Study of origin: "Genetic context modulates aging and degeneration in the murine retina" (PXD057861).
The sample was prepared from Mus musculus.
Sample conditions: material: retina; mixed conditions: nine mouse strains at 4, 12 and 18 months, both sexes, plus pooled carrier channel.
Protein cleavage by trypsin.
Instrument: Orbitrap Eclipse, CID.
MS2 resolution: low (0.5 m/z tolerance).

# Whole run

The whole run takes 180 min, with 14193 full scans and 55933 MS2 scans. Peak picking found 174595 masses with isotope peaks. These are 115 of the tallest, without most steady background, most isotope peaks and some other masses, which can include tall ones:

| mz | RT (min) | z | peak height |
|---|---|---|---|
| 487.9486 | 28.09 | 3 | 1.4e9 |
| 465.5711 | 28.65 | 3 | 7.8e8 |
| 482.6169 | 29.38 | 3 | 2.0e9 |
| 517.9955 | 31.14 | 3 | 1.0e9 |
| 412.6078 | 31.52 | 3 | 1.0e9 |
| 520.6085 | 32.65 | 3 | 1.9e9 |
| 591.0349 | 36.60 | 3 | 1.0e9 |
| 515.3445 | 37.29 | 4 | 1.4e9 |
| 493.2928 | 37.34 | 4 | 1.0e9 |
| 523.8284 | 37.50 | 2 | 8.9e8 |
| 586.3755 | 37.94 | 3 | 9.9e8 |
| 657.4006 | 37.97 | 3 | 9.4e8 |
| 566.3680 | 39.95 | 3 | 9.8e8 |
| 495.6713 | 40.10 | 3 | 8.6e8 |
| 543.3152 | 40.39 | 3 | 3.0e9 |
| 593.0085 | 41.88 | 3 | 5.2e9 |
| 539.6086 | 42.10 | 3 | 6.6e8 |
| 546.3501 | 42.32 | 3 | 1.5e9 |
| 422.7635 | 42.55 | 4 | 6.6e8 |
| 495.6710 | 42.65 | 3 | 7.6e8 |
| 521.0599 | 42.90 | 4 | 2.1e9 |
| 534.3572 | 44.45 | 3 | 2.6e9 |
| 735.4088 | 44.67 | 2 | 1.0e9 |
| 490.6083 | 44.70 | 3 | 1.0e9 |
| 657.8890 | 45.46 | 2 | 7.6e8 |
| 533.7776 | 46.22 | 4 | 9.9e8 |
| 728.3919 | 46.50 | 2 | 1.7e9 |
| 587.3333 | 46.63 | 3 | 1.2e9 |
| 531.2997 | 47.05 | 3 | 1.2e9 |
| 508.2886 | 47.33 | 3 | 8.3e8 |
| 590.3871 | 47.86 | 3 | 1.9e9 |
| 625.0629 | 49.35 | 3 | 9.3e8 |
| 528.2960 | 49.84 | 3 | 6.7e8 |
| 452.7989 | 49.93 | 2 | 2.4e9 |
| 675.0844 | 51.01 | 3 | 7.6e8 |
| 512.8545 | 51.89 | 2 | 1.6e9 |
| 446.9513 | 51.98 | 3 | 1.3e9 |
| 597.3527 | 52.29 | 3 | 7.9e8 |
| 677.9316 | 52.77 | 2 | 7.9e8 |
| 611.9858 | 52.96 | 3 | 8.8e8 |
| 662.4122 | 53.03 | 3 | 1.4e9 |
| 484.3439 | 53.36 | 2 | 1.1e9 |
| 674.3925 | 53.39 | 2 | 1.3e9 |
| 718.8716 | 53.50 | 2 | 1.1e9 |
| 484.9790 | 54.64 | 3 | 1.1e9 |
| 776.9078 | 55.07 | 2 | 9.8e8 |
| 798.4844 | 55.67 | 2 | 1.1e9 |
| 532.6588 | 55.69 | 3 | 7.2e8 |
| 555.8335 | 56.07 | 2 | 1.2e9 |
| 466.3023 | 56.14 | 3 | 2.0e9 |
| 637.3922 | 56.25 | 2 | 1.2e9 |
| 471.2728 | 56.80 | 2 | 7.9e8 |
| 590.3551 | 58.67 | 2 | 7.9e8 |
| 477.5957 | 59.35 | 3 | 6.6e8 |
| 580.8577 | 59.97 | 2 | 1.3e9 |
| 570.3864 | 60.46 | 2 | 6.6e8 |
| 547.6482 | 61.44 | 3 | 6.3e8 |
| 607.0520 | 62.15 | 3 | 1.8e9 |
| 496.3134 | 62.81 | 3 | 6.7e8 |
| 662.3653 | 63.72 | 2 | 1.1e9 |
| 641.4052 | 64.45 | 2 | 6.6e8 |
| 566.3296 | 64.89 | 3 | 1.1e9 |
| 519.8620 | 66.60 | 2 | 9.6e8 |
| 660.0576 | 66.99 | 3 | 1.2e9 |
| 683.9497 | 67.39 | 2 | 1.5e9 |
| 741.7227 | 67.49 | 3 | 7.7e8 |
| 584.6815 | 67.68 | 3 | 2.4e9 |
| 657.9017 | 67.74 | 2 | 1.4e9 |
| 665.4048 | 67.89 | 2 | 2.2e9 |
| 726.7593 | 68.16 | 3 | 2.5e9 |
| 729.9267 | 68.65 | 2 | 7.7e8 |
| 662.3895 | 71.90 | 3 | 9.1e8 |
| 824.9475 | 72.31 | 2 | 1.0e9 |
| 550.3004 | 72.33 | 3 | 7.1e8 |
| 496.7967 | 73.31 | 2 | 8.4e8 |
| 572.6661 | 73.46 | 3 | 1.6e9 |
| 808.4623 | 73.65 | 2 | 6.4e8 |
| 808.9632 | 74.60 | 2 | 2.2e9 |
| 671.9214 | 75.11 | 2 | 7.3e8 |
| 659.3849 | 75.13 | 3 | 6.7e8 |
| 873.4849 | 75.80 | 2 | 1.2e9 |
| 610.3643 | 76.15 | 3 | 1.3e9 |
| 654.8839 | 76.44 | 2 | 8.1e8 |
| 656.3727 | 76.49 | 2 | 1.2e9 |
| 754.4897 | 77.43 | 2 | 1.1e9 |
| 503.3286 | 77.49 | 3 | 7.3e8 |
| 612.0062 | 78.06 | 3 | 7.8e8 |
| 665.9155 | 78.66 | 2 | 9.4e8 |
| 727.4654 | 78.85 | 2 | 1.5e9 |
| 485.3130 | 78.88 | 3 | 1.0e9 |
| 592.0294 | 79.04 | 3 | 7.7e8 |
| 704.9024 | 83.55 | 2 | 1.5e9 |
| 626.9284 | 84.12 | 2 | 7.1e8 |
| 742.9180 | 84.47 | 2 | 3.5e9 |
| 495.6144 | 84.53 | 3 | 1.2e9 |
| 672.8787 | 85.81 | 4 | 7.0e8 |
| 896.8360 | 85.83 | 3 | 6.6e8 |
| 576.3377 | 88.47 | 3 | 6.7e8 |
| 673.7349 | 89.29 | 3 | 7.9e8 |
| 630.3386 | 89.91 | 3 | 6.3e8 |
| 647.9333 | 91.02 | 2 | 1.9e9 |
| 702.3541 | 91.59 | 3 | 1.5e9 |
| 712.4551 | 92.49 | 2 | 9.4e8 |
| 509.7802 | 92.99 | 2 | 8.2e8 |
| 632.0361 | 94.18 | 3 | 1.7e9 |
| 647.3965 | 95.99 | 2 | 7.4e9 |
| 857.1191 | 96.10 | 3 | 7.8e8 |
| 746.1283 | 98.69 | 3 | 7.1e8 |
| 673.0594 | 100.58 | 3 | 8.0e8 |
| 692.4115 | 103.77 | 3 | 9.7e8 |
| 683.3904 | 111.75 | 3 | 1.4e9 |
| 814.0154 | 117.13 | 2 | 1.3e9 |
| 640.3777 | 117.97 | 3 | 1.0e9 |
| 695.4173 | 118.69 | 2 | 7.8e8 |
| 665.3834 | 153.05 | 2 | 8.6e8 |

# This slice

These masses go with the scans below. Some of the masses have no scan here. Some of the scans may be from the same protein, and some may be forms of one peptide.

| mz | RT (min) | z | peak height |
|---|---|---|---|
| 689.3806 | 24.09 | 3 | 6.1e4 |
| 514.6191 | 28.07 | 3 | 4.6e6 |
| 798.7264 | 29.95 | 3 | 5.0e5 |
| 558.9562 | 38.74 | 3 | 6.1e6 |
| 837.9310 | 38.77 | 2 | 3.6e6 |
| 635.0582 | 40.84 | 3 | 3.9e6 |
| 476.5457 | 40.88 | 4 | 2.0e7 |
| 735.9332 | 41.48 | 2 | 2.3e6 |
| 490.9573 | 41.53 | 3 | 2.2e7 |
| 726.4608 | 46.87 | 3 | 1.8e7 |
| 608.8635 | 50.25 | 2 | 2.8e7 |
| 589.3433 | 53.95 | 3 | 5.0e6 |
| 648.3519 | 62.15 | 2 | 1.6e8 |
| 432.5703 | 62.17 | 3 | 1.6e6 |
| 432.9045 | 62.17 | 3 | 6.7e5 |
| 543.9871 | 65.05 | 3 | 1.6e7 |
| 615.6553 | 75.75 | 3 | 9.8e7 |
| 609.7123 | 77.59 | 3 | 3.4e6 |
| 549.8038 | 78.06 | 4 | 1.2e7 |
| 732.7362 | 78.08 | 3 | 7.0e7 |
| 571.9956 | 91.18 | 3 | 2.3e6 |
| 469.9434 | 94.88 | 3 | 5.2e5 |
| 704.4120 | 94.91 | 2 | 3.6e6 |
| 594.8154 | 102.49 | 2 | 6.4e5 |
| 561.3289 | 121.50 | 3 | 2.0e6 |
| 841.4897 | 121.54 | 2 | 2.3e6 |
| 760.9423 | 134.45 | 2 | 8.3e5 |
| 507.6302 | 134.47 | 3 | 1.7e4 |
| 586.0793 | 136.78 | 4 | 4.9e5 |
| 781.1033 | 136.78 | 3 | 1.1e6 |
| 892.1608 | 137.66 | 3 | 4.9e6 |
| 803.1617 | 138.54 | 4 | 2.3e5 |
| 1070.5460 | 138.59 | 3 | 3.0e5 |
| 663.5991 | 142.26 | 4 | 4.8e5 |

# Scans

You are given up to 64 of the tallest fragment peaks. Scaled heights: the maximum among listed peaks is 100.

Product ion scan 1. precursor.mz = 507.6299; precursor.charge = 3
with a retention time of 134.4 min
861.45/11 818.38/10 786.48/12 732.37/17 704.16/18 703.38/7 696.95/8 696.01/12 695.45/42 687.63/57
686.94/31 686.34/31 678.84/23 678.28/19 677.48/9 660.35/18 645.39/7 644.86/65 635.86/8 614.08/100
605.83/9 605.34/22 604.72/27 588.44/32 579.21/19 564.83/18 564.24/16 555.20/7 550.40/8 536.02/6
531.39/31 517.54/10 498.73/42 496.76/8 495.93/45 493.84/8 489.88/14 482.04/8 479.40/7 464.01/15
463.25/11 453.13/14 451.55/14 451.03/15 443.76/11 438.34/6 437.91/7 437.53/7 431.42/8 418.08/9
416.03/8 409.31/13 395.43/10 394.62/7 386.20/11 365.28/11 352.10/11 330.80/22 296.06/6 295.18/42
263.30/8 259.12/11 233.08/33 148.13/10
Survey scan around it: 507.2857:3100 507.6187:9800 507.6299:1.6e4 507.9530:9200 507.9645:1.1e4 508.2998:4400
Call: (tmtpro)-LLEEDGTIITL - probable, 90%
Interpreted peaks:
  233.08 y2
  418.08 b1
  443.76 b5-H2O 2+
  531.39 b2
  588.44 b8 2+
  635.86 b9-H2O 2+
  644.86 b9 2+
  660.35 b3
  686.34 b10-H2O 2+
  695.45 b10 2+
  732.37 y7
  861.45 y8

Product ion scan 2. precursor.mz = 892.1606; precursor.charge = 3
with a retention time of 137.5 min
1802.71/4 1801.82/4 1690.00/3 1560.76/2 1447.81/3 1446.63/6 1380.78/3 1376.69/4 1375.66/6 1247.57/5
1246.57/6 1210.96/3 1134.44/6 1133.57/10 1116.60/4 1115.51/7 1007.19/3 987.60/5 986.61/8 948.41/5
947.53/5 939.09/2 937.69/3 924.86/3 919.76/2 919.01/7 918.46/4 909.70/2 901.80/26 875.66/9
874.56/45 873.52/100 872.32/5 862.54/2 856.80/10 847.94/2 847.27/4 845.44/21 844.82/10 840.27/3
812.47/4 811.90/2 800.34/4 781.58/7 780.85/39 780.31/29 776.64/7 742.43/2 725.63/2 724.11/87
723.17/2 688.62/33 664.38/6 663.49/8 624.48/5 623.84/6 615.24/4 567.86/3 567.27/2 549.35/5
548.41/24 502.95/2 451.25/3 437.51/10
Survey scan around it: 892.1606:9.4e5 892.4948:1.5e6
Call: (tmtpro)-YFGQFGEIEAIELPIDPK(tmtpro) - confident, 99%
Interpreted peaks:
  437.51 y5 2+
  451.25 y1
  548.41 y2
  549.35 y2 M+1
  615.24 b2
  663.49 y3
  688.62 b9 2+
  724.11 b10 2+
  780.85 b11 2+
  800.34 b4
  844.82 b12 2+
  873.52 y5
  874.56 y5 M+1
  901.80 b13 2+
  947.53 b5
  986.61 y6
  987.60 y6 M+1
  1133.57 b7
  1134.44 b7 M+1
  1246.57 b8
  1247.57 b8 M+1
  1375.66 b9
  1376.69 b9 M+1
  1446.63 b10
  1447.81 b10 M+1
  1801.82 b13
  1802.71 b13 M+1

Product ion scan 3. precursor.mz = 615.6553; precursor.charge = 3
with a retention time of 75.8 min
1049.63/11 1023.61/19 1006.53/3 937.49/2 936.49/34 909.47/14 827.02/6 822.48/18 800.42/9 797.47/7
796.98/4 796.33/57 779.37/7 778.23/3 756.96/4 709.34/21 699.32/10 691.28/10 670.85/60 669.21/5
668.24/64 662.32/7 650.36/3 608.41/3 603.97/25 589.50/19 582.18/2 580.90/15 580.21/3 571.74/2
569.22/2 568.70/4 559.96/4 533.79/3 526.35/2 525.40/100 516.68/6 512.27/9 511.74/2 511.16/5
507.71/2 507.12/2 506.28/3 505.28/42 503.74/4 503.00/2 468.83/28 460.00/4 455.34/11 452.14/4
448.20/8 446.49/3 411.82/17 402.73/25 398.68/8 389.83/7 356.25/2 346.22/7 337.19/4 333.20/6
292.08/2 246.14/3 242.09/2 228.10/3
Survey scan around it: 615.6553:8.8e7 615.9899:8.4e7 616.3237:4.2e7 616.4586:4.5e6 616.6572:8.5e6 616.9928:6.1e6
Call: (tmtpro)-AMTTLNIQYGDSAR - confident, 99%
Interpreted peaks:
  228.10 y2-H2O
  246.14 y2
  333.20 y3
  398.68 y7 2+
  411.82 b5 2+
  448.20 y4
  455.34 y8 2+
  468.83 b6 2+
  505.28 y5
  506.28 y5 M+1
  512.27 y9 2+
  525.40 b7 2+
  568.70 y10 2+
  589.50 b8 2+
  608.41 b3
  650.36 y6-H2O
  668.24 y6
  669.21 y6 M+1
  670.85 b9 2+
  691.28 b4-H2O
  699.32 b10 2+
  709.34 b4
  756.96 b11 2+
  779.37 y7-NH3
  796.33 y7
  800.42 b12 2+
  822.48 b5
  909.47 y8
  936.49 b6
  937.49 b6 M+1
  1023.61 y9
  1049.63 b7

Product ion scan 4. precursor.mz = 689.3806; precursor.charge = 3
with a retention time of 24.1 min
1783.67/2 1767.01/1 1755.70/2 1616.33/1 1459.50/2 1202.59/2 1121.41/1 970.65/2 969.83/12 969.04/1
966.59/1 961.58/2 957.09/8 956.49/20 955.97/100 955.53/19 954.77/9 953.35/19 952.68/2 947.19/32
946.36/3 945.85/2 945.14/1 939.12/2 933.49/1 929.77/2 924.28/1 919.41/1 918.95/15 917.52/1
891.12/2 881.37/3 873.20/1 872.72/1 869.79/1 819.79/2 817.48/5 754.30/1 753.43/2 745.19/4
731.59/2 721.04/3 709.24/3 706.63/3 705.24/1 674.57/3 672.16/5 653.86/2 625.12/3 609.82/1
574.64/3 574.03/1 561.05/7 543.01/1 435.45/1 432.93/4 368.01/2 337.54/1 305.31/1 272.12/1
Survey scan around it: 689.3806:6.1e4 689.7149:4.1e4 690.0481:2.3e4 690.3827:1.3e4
Call: (tmtpro)-QQQQQQEEQK(tmtpro)R - probable, 90%
Interpreted peaks:
  432.93 b1
  625.12 y7 2+
  672.16 b3-NH3
  721.04 b9-H2O 2+
  946.36 b10 2+
  1121.41 y6
  1202.59 b7
  1459.50 b9

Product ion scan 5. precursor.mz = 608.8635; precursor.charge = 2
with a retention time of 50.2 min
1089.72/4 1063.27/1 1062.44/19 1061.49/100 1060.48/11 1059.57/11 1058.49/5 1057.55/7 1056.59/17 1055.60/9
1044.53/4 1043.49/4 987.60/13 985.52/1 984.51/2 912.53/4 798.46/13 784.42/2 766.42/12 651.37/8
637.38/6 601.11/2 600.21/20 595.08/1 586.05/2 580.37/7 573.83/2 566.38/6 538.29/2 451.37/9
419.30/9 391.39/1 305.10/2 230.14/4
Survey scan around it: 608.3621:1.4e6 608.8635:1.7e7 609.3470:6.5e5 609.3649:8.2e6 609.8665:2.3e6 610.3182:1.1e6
Call: no confident match

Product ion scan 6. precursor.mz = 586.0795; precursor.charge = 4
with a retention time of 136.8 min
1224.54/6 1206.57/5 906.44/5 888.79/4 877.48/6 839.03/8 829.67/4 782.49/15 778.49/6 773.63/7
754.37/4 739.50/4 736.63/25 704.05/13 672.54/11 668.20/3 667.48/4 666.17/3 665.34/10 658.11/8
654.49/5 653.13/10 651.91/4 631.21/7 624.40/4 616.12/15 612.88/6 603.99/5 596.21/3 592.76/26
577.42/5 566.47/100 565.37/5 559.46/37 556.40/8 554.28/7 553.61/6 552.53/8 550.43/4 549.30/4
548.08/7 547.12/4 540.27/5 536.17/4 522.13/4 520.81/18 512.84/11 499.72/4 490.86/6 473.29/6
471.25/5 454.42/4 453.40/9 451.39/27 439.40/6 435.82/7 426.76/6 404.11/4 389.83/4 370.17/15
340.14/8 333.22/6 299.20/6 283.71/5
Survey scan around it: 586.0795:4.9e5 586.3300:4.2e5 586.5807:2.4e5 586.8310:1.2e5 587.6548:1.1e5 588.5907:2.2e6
Call: (ac)-AANATTNPSQLLPLELVDK(tmtpro) - confident, 99%
Interpreted peaks:
  299.20 b3
  370.17 b4
  435.82 b9 2+
  451.39 y1
  453.40 b5-H2O
  471.25 b5
  499.72 b10 2+
  554.28 b6-H2O
  556.40 b11 2+
  559.46 y7 2+
  566.47 y2
  612.88 b12 2+
  616.12 y8 2+
  665.34 y3
  666.17 y3 M+1
  672.54 y9 2+
  736.63 y10 2+
  778.49 y4
  782.49 b15 2+
  839.03 b16 2+
  1224.54 b12

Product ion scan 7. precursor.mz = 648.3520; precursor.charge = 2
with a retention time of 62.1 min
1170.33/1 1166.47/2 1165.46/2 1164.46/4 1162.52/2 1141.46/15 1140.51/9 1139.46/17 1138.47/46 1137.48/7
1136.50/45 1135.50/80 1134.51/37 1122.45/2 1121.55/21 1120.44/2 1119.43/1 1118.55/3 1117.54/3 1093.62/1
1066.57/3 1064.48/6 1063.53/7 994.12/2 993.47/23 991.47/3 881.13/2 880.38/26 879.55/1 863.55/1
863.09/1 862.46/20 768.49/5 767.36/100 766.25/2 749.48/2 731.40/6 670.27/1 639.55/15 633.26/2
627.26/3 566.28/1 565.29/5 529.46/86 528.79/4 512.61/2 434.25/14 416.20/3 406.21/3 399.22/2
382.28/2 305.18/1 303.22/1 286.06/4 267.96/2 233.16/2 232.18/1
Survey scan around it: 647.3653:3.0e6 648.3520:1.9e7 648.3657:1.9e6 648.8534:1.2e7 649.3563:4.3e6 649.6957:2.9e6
Call: (tmtpro)-EMSDIIQR - confident, 99%
Interpreted peaks:
  286.06 y2-NH3
  303.22 y2
  399.22 y3-NH3
  406.21 a1
  416.20 y3
  434.25 b1
  529.46 y4
  565.29 b2
  566.28 b2 M+1
  627.26 y5-NH3
  639.55 precursor-H2O 2+
  731.40 y6
  767.36 b4
  768.49 b4 M+1
  862.46 y7
  880.38 b5
  993.47 b6
  1121.55 b7
  1122.45 b7 M+1

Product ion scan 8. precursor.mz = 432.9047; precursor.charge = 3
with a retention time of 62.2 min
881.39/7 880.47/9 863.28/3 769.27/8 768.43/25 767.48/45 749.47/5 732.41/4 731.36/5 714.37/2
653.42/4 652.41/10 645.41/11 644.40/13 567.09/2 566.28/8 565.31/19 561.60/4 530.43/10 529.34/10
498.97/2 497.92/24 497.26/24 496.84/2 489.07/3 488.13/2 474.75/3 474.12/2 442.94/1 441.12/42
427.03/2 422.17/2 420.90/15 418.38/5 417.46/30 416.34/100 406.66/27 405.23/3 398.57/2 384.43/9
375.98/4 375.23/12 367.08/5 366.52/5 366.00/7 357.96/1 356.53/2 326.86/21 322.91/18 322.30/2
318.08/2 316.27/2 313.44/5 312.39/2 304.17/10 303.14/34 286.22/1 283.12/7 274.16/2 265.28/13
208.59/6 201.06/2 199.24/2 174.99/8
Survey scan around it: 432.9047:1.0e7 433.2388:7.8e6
Call: (tmtpro)-EMSDIIQR as its M+1 isotope - confident, 99%
Interpreted peaks:
  265.28 y4 2+
  303.14 y2
  322.91 y5 2+
  326.86 b3 2+
  366.52 y6 2+
  375.23 b4-H2O 2+
  384.43 b4 2+
  416.34 y3
  417.46 y3 M+1
  441.12 b5 2+
  497.26 b6 2+
  529.34 y4
  565.31 b2
  566.28 b2 M+1
  644.40 y5
  652.41 b3
  653.42 b3 M+1
  731.36 y6
  749.47 b4-H2O
  767.48 b4
  768.43 b4 M+1
  880.47 b5

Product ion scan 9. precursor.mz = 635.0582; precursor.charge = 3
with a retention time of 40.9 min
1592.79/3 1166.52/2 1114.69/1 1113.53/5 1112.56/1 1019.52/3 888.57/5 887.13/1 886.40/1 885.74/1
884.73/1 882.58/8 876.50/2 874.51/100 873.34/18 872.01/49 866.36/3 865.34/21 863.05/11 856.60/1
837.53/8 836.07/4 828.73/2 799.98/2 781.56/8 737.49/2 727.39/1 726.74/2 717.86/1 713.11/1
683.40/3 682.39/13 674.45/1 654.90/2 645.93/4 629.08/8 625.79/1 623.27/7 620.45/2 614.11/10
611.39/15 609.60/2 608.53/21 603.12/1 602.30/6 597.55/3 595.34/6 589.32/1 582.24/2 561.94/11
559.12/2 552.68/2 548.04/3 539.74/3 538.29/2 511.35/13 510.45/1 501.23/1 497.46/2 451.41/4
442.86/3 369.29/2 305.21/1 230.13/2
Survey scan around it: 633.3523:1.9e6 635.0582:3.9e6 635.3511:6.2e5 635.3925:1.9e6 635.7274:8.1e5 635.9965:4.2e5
Call: (tmtpro)-K(tmtpro)FHTVSGSK(tmtpro) - confident, 99%
Interpreted peaks:
  442.86 b2 2+
  451.41 y1
  511.35 b3 2+
  538.29 y2
  561.94 b4 2+
  595.34 y3
  611.39 b5 2+
  629.08 precursor-H2O 3+
  645.93 b6-H2O 2+
  654.90 b6 2+
  682.39 y4
  737.49 b1
  781.56 y5
  882.58 y6
  1019.52 y7

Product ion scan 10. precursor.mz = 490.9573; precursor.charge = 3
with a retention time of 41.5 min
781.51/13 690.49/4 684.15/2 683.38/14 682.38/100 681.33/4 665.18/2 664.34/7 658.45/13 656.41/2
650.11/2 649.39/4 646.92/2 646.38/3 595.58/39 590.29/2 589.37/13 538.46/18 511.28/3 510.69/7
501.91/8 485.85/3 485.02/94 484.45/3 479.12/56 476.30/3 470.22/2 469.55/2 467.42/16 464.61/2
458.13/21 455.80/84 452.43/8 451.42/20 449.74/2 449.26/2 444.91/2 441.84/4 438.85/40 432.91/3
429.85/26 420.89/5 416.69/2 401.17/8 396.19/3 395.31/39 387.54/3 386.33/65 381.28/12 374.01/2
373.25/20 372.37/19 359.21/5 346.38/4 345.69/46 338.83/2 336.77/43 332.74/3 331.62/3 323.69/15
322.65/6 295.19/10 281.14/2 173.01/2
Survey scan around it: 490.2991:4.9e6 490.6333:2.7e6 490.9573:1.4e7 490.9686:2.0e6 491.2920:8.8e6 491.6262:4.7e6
Against scan 9, the neutral mass is about 432.30 Da lighter. Shared peaks include scan 9's y1, y2, y3, y4 and y5. Moved by the same mass, divided by the ion's charge: that scan's b3 2+ to 295.19 (b2 2+ here), b4 2+ to 345.69 (b3 2+ here), b5 2+ to 395.31 (b4 2+ here), b6 2+ to 438.85 (b5 2+ here).
Call: (tmtpro)-FHTVSGSK(tmtpro) - confident, 99%
Interpreted peaks:
  295.19 b2 2+
  345.69 b3 2+
  386.33 b4-H2O 2+
  395.31 b4 2+
  429.85 b5-H2O 2+
  438.85 b5 2+
  441.84 y6 2+
  451.42 y1
  467.42 b6 2+
  485.02 precursor-H2O 3+
  538.46 y2
  589.37 b2
  590.29 b2 M+1
  595.58 y3
  682.38 y4
  683.38 y4 M+1
  690.49 b3
  781.51 y5

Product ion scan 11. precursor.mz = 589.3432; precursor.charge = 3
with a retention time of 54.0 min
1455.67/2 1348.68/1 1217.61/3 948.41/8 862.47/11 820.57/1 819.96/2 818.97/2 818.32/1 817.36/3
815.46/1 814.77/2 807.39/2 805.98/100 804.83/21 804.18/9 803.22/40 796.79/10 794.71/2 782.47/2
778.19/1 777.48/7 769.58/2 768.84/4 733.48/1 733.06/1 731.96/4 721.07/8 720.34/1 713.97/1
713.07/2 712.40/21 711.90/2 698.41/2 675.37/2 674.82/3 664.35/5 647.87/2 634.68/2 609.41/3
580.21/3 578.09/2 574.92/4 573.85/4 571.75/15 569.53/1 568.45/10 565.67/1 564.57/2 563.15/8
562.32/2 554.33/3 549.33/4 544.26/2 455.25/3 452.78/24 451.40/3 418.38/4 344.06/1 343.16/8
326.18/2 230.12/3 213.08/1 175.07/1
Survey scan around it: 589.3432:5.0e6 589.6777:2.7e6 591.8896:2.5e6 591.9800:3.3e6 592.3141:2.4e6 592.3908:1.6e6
Call: (tmtpro)-IMPTDK(tmtpro)EPAR - confident, 99%
Interpreted peaks:
  343.16 y3
  418.38 b1
  452.78 y5 2+
  455.25 y4-NH3
  549.33 b2
  609.41 y8 2+
  647.87 b6 2+
  674.82 y9 2+
  712.40 b7 2+
  796.79 b9 2+
  862.47 b5
  1217.61 y8
  1348.68 y9

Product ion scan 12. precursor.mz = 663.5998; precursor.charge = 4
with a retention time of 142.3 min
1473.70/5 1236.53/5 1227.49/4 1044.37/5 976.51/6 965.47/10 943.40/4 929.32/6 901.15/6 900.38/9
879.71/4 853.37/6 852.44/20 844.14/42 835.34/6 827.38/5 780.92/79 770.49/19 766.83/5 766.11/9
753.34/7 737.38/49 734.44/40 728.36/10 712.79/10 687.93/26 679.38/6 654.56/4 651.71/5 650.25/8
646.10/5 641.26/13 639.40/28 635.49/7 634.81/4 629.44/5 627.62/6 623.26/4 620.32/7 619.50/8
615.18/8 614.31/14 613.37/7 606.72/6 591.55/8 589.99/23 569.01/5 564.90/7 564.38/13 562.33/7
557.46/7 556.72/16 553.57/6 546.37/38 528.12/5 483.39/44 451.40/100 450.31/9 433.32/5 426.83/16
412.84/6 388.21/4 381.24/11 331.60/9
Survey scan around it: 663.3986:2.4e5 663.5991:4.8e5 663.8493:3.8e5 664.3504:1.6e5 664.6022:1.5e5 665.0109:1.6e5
Call: (tmtpro)-QC(cam)C(cam)VLFDFVSDPLSDLK(tmtpro) - confident, 99%
Interpreted peaks:
  426.83 b4 2+
  451.40 y1
  483.39 b5 2+
  546.37 y2-H2O or y7 2+
  556.72 b6 2+
  564.38 y2
  589.99 y8 2+
  614.31 b7 2+
  639.40 y9 2+
  679.38 y3
  687.93 b8 2+
  712.79 y10 2+
  728.36 b9-H2O 2+
  737.38 b9 2+
  753.34 b3
  770.49 y11 2+
  780.92 b10 2+
  844.14 y12 2+
  852.44 b4
  853.37 b4 M+1
  879.71 y5
  900.38 y13 2+
  943.40 b13 2+
  965.47 b5
  976.51 y6
  1227.49 b7
  1473.70 b9

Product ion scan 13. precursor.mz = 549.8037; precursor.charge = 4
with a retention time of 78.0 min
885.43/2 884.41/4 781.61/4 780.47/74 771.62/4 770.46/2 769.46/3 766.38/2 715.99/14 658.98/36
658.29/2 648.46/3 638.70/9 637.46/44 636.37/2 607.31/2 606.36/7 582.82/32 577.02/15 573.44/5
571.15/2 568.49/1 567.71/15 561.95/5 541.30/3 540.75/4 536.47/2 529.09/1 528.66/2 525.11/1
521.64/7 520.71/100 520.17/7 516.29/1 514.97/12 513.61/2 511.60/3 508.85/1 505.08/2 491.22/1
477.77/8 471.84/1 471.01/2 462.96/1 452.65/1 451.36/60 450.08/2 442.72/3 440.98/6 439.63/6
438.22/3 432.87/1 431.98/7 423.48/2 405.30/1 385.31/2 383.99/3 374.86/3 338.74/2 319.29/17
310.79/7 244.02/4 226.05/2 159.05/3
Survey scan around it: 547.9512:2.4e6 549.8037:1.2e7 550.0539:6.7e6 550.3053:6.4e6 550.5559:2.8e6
Call: (tmtpro)-WDYDK(tmtpro)NEWK(tmtpro) - confident, 99%
Interpreted peaks:
  159.05 W immonium
  319.29 y2 2+
  440.98 y4 2+
  442.72 b4 2+
  451.36 y1
  606.36 b2
  607.31 b2 M+1
  637.46 y2
  658.98 b5 2+
  715.99 b6 2+
  769.46 b3
  780.47 b7 2+
  884.41 b4
  885.43 b4 M+1

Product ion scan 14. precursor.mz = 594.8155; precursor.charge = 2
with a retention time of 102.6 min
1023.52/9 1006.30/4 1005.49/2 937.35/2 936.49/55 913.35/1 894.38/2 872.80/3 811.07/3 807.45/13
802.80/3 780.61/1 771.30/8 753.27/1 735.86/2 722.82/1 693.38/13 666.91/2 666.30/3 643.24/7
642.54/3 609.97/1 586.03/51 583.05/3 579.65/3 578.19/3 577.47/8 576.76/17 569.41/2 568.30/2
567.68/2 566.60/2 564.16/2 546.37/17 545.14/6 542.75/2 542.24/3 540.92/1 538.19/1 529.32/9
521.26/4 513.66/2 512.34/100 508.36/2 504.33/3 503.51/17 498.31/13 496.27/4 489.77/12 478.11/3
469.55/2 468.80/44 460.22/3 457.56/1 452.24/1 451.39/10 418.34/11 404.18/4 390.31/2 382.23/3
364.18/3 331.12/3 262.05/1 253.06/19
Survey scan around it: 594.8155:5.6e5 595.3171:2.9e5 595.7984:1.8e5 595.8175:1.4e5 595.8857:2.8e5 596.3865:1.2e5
Call: (tmtpro)-IQFNESF - confident, 99%
Interpreted peaks:
  253.06 y2
  364.18 y3-H2O
  382.23 y3
  390.31 a1
  418.34 b1
  478.11 y4-H2O
  496.27 y4
  529.32 b2-NH3
  546.37 b2
  586.03 precursor-H2O 2+
  643.24 y5
  693.38 b3
  771.30 y6
  807.45 b4
  936.49 b5
  937.35 b5 M+1
  1005.49 b6-H2O
  1023.52 b6

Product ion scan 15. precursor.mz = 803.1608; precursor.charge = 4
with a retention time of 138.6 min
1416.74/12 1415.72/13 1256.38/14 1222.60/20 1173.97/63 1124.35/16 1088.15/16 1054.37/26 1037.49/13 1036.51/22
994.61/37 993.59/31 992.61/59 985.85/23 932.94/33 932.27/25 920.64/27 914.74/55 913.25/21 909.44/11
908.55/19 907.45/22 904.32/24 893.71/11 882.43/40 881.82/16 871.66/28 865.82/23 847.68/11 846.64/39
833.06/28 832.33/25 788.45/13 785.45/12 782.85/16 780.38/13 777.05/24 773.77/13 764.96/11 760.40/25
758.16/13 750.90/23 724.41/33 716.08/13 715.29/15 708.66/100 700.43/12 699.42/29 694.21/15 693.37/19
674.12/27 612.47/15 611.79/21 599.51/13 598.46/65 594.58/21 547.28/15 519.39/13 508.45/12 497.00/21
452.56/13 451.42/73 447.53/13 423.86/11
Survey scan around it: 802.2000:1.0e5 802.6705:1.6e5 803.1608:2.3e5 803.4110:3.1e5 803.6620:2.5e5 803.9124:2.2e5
Call: (tmtpro)-LIDNFEGEYDYVTNEGTVFTFK(tmtpro) - confident, 99%
Interpreted peaks:
  423.86 y4 2+
  451.42 y1
  452.56 y1 M+1
  598.46 y2
  599.51 y2 M+1
  674.12 y9 2+
  699.42 y3
  700.43 y3 M+1
  724.41 y10 2+
  760.40 b4
  846.64 y4
  847.68 y4 M+1
  882.43 b12 2+
  907.45 b5
  913.25 y13 2+
  932.94 b13 2+
  994.61 y14 2+
  1036.51 b6
  1037.49 b6 M+1
  1054.37 b15 2+
  1173.97 b18-H2O 2+
  1222.60 b8
  1256.38 b19 2+

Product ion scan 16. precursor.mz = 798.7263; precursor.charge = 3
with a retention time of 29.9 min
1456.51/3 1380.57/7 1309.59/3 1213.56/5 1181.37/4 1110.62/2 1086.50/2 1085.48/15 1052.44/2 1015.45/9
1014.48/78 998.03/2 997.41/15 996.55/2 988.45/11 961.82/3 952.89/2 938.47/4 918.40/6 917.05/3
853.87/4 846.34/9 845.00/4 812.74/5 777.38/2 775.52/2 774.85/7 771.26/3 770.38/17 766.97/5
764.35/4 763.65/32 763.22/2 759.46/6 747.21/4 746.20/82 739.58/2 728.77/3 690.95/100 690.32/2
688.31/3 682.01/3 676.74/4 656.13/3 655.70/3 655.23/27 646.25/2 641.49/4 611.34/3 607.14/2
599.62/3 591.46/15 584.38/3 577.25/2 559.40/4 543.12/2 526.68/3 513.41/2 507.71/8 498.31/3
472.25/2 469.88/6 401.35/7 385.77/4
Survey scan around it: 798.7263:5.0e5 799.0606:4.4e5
Call: (tmtpro)-HAAGEPAGGEQAPASAESAPER - confident, 99%
Interpreted peaks:
  385.77 b5 2+
  469.88 b7 2+
  472.25 y4
  498.31 b8 2+
  507.71 y10 2+
  559.40 y5
  584.38 b3
  591.46 b10 2+
  641.49 b4
  655.23 b11 2+
  688.31 y6
  690.95 b12 2+
  728.77 y15 2+
  759.46 y7
  764.35 y16 2+
  770.38 b5
  771.26 b5 M+1
  774.85 b14 2+
  846.34 y8
  853.87 b16 2+
  918.40 b17 2+
  938.47 b7
  988.45 b19-H2O 2+
  996.55 y10-H2O
  997.41 b19 2+ or y10-NH3
  1014.48 y10
  1015.45 y10 M+1
  1052.44 b9
  1085.48 y11
  1086.50 y11 M+1
  1213.56 y12
  1309.59 b11
  1380.57 b12

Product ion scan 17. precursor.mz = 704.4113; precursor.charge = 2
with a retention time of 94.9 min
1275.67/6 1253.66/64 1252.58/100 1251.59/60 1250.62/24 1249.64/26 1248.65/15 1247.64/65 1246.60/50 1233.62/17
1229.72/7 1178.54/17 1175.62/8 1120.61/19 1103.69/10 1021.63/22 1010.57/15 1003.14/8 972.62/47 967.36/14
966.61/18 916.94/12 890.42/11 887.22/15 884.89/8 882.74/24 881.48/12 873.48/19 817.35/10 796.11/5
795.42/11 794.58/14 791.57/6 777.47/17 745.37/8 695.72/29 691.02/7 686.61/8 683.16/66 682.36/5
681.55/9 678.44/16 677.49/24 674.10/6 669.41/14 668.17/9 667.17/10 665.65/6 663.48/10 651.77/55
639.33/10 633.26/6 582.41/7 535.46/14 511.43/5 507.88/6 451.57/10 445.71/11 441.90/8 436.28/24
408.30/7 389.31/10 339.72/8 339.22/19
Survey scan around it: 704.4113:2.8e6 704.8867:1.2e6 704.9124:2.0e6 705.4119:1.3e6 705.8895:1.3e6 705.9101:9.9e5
Call: (tmtpro)-MVQNLMVLR - confident, 99%
Interpreted peaks:
  408.30 a1
  436.28 b1
  535.46 b2
  663.48 b3
  695.72 precursor-H2O 2+
  745.37 y6
  777.47 b4
  873.48 y7
  890.42 b5
  972.62 y8
  1021.63 b6
  1103.69 b7-NH3
  1120.61 b7
  1233.62 b8

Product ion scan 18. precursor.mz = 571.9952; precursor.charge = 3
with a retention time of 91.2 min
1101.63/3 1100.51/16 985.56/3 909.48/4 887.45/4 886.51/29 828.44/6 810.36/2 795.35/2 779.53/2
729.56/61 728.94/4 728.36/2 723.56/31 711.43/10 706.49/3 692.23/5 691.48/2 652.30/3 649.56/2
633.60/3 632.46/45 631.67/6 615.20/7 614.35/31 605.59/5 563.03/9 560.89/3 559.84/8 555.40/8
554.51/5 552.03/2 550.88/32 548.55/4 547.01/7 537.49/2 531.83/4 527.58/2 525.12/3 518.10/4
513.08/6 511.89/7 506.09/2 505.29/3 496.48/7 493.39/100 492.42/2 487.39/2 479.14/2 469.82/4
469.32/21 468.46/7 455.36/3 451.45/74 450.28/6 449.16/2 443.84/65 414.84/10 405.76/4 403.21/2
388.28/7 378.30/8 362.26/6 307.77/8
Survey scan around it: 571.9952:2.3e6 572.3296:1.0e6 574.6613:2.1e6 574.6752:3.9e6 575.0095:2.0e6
Call: (tmtpro)-YALAYVDYK(tmtpro) - confident, 99%
Interpreted peaks:
  414.84 y4 2+
  443.84 b5 2+
  451.45 y1
  468.46 b1
  493.39 b6 2+
  496.48 y5 2+
  550.88 b7 2+
  614.35 y2
  615.20 y2 M+1
  632.46 b8 2+
  711.43 y3-H2O
  723.56 b4
  729.56 y3
  828.44 y4
  886.51 b5
  887.45 b5 M+1
  985.56 b6
  1100.51 b7
  1101.63 b7 M+1

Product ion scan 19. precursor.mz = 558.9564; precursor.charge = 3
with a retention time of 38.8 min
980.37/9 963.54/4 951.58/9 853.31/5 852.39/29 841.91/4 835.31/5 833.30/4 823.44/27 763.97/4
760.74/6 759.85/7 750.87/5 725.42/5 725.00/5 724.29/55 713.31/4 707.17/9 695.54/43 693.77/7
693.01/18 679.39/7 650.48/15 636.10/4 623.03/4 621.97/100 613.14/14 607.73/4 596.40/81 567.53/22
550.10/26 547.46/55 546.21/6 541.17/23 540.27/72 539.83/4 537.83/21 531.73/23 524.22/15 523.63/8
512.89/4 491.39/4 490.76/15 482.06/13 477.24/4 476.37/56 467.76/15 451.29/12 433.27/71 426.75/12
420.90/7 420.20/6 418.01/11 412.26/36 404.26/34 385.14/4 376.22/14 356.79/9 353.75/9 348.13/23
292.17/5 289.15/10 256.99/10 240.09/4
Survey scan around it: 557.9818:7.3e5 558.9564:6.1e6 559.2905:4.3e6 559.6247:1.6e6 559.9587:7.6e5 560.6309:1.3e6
Call: (tmtpro)-VYQQQQYGSGGR - confident, 99%
Interpreted peaks:
  289.15 y3
  353.75 y7-H2O 2+
  376.22 y4
  404.26 b1
  426.75 y8 2+
  433.27 y5
  476.37 b5 2+
  490.76 y9 2+
  540.27 b6 2+
  567.53 b2
  596.40 y6
  613.14 b7-H2O 2+
  621.97 b7 2+
  650.48 b8 2+
  695.54 b3
  724.29 y7
  750.87 b11 2+
  823.44 b4
  852.39 y8
  853.31 y8 M+1
  951.58 b5
  980.37 y9

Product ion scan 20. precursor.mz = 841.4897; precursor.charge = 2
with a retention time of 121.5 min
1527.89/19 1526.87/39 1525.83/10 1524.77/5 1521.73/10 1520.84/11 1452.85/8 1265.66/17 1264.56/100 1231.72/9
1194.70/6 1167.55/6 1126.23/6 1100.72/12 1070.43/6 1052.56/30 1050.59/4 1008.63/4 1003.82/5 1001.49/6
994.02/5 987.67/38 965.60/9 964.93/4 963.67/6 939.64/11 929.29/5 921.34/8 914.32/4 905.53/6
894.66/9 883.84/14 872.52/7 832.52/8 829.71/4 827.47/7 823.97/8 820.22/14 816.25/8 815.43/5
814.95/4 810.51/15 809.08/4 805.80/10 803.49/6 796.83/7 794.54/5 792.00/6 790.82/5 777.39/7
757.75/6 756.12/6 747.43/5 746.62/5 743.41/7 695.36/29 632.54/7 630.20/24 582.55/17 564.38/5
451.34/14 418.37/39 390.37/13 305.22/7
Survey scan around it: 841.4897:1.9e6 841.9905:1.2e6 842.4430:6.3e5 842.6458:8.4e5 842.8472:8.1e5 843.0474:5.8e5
Call: (tmtpro)-LPDLEDLMK(tmtpro) - confident, 99%
Interpreted peaks:
  390.37 a1
  418.37 b1
  451.34 y1
  564.38 y2-H2O
  582.55 y2
  630.20 b3
  695.36 y3
  743.41 b4
  810.51 y4
  832.52 precursor-H2O 2+
  872.52 b5
  939.64 y5
  987.67 b6
  1052.56 y6
  1100.72 b7
  1167.55 y7
  1231.72 b8
  1264.56 y8
  1265.66 y8 M+1

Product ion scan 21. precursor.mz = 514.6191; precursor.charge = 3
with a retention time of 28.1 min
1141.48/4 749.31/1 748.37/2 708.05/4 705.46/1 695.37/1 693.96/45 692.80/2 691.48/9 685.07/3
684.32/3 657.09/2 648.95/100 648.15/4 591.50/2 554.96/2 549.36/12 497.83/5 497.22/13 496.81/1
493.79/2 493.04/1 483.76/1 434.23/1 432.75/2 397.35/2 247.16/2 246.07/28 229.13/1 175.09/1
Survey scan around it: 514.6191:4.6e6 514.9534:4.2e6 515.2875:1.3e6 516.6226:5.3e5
Call: (tmtpro)-EDAEK(tmtpro)DAR - confident, 99%
Interpreted peaks:
  175.09 y1
  246.07 y2
  434.23 b1
  497.22 y6 2+
  549.36 b2
  591.50 b5 2+
  648.95 b6 2+
  684.32 b7 2+

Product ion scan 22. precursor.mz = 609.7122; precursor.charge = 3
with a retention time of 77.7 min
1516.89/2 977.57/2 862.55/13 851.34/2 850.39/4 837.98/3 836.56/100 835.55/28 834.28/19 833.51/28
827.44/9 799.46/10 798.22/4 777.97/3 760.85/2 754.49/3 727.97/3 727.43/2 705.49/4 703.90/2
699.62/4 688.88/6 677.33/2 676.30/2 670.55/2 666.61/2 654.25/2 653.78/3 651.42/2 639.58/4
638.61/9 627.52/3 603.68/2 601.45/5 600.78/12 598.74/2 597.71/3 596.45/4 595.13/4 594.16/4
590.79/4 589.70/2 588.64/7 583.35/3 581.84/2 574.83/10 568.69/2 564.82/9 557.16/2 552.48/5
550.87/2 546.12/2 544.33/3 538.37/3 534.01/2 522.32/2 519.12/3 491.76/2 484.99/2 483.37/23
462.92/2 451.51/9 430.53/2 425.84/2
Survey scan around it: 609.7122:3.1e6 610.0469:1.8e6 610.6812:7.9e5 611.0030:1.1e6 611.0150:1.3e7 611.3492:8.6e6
Call: (tmtpro)-LK(tmtpro)DYFTK(tmtpro) - confident, 99%
Interpreted peaks:
  451.51 y1
  483.37 b3 2+
  552.48 y2
  564.82 b4 2+
  638.61 b5 2+
  699.62 y3
  705.49 y6 2+
  833.51 b2-NH3
  862.55 y4
  977.57 y5

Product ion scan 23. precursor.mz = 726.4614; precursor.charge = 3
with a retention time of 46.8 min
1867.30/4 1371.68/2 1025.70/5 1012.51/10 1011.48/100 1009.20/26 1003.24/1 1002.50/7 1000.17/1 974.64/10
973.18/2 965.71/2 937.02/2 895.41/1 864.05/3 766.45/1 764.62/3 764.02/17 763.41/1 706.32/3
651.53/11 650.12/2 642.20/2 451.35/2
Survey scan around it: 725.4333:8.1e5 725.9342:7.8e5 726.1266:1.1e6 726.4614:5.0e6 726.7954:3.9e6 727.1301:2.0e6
Call: (tmtpro)-K(tmtpro)LK(tmtpro)EDAEK(tmtpro) - possible, 55%; (tmtpro)-K(tmtpro)K(tmtpro)LEDAEK(tmtpro) - unlikely, 35%
More than one peptide fits the precursor and some of the fragments.
Interpreted peaks (top candidate):
  451.35 y1
  642.20 b3 2+
  651.53 y3
  706.32 b4 2+
  764.02 b5 2+
  766.45 y4
  864.05 b7 2+
  895.41 y5

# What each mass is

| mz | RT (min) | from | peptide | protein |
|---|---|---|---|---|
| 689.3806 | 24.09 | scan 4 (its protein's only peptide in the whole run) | (tmtpro)-QQQQQQEEQK(tmtpro)R | Gigyf1 (rests on one peptide) |
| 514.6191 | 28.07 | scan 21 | (tmtpro)-EDAEK(tmtpro)DAR | Gnat1 |
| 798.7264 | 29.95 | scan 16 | (tmtpro)-HAAGEPAGGEQAPASAESAPER | Amer2 |
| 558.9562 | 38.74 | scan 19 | (tmtpro)-VYQQQQYGSGGR | Hnrnpab |
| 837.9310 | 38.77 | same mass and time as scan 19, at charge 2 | (tmtpro)-VYQQQQYGSGGR | Hnrnpab |
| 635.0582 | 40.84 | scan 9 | (tmtpro)-K(tmtpro)FHTVSGSK(tmtpro) | Hnrnpab |
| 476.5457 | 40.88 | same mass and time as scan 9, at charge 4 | (tmtpro)-K(tmtpro)FHTVSGSK(tmtpro) | Hnrnpab |
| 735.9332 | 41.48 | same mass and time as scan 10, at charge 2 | (tmtpro)-FHTVSGSK(tmtpro) | Hnrnpab |
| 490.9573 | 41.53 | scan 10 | (tmtpro)-FHTVSGSK(tmtpro) | Hnrnpab |
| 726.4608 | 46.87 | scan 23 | (tmtpro)-K(tmtpro)LK(tmtpro)EDAEK(tmtpro) (uncertain) | Gnat1, if the peptide is right |
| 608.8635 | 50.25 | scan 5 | not assigned | - |
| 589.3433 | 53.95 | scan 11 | (tmtpro)-IMPTDK(tmtpro)EPAR | Slc38a3 |
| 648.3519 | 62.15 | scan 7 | (tmtpro)-EMSDIIQR | Gnat1 |
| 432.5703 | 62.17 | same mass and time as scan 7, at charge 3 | (tmtpro)-EMSDIIQR | Gnat1 |
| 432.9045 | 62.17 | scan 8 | (tmtpro)-EMSDIIQR as its M+1 isotope | Gnat1 |
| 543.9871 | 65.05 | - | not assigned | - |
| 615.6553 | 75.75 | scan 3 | (tmtpro)-AMTTLNIQYGDSAR | Gnat1 |
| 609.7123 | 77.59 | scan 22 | (tmtpro)-LK(tmtpro)DYFTK(tmtpro) | Hnrnpab |
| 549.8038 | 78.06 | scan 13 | (tmtpro)-WDYDK(tmtpro)NEWK(tmtpro) | Cox4i1 |
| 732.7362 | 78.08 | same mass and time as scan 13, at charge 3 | (tmtpro)-WDYDK(tmtpro)NEWK(tmtpro) | Cox4i1 |
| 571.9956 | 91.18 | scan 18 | (tmtpro)-YALAYVDYK(tmtpro) | Tomm34 |
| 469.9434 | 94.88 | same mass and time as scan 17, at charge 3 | (tmtpro)-MVQNLMVLR | G6pdx (or a close relative) |
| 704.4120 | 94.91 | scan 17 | (tmtpro)-MVQNLMVLR | G6pdx (or a close relative) |
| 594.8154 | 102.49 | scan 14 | (tmtpro)-IQFNESF | Cox4i1 |
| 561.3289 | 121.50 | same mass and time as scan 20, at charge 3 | (tmtpro)-LPDLEDLMK(tmtpro) | Glod4 |
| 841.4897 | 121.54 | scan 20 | (tmtpro)-LPDLEDLMK(tmtpro) | Glod4 |
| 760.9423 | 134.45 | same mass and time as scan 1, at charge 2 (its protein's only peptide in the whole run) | (tmtpro)-LLEEDGTIITL | Pard6b (rests on one peptide) |
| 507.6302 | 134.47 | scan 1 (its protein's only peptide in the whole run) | (tmtpro)-LLEEDGTIITL | Pard6b (rests on one peptide) |
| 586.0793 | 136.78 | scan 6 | (ac)-AANATTNPSQLLPLELVDK(tmtpro) | Lsm5 |
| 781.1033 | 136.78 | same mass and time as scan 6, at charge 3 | (ac)-AANATTNPSQLLPLELVDK(tmtpro) | Lsm5 |
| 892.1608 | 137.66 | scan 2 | (tmtpro)-YFGQFGEIEAIELPIDPK(tmtpro) | Hnrnpab |
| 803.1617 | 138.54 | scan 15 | (tmtpro)-LIDNFEGEYDYVTNEGTVFTFK(tmtpro) | Prep |
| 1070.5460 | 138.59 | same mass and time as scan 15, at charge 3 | (tmtpro)-LIDNFEGEYDYVTNEGTVFTFK(tmtpro) | Prep |
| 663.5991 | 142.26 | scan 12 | (tmtpro)-QC(cam)C(cam)VLFDFVSDPLSDLK(tmtpro) | Ppp2r5c |

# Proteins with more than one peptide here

- Scans 2, 9, 10, 19 and 22: 5 peptides of Heterogeneous nuclear ribonucleoprotein A/B (Hnrnpab, Q99020). These scans cover residues 91-97, 178-195, 220-228 and 239-250 of its 285 residues.
- Scans 3, 7, 8 and 21: 3 peptides of Guanine nucleotide-binding protein G(t) subunit alpha-1 (Gnat1, P20612). These scans cover residues 21-28, 83-96 and 118-125 of its 350 residues. Scan 23 may belong here too.
- Scans 13 and 14: 2 peptides of Cytochrome c oxidase subunit 4 isoform 1, mitochondrial (Cox4i1, P19783). These scans cover residues 84-90 and 160-168 of its 169 residues.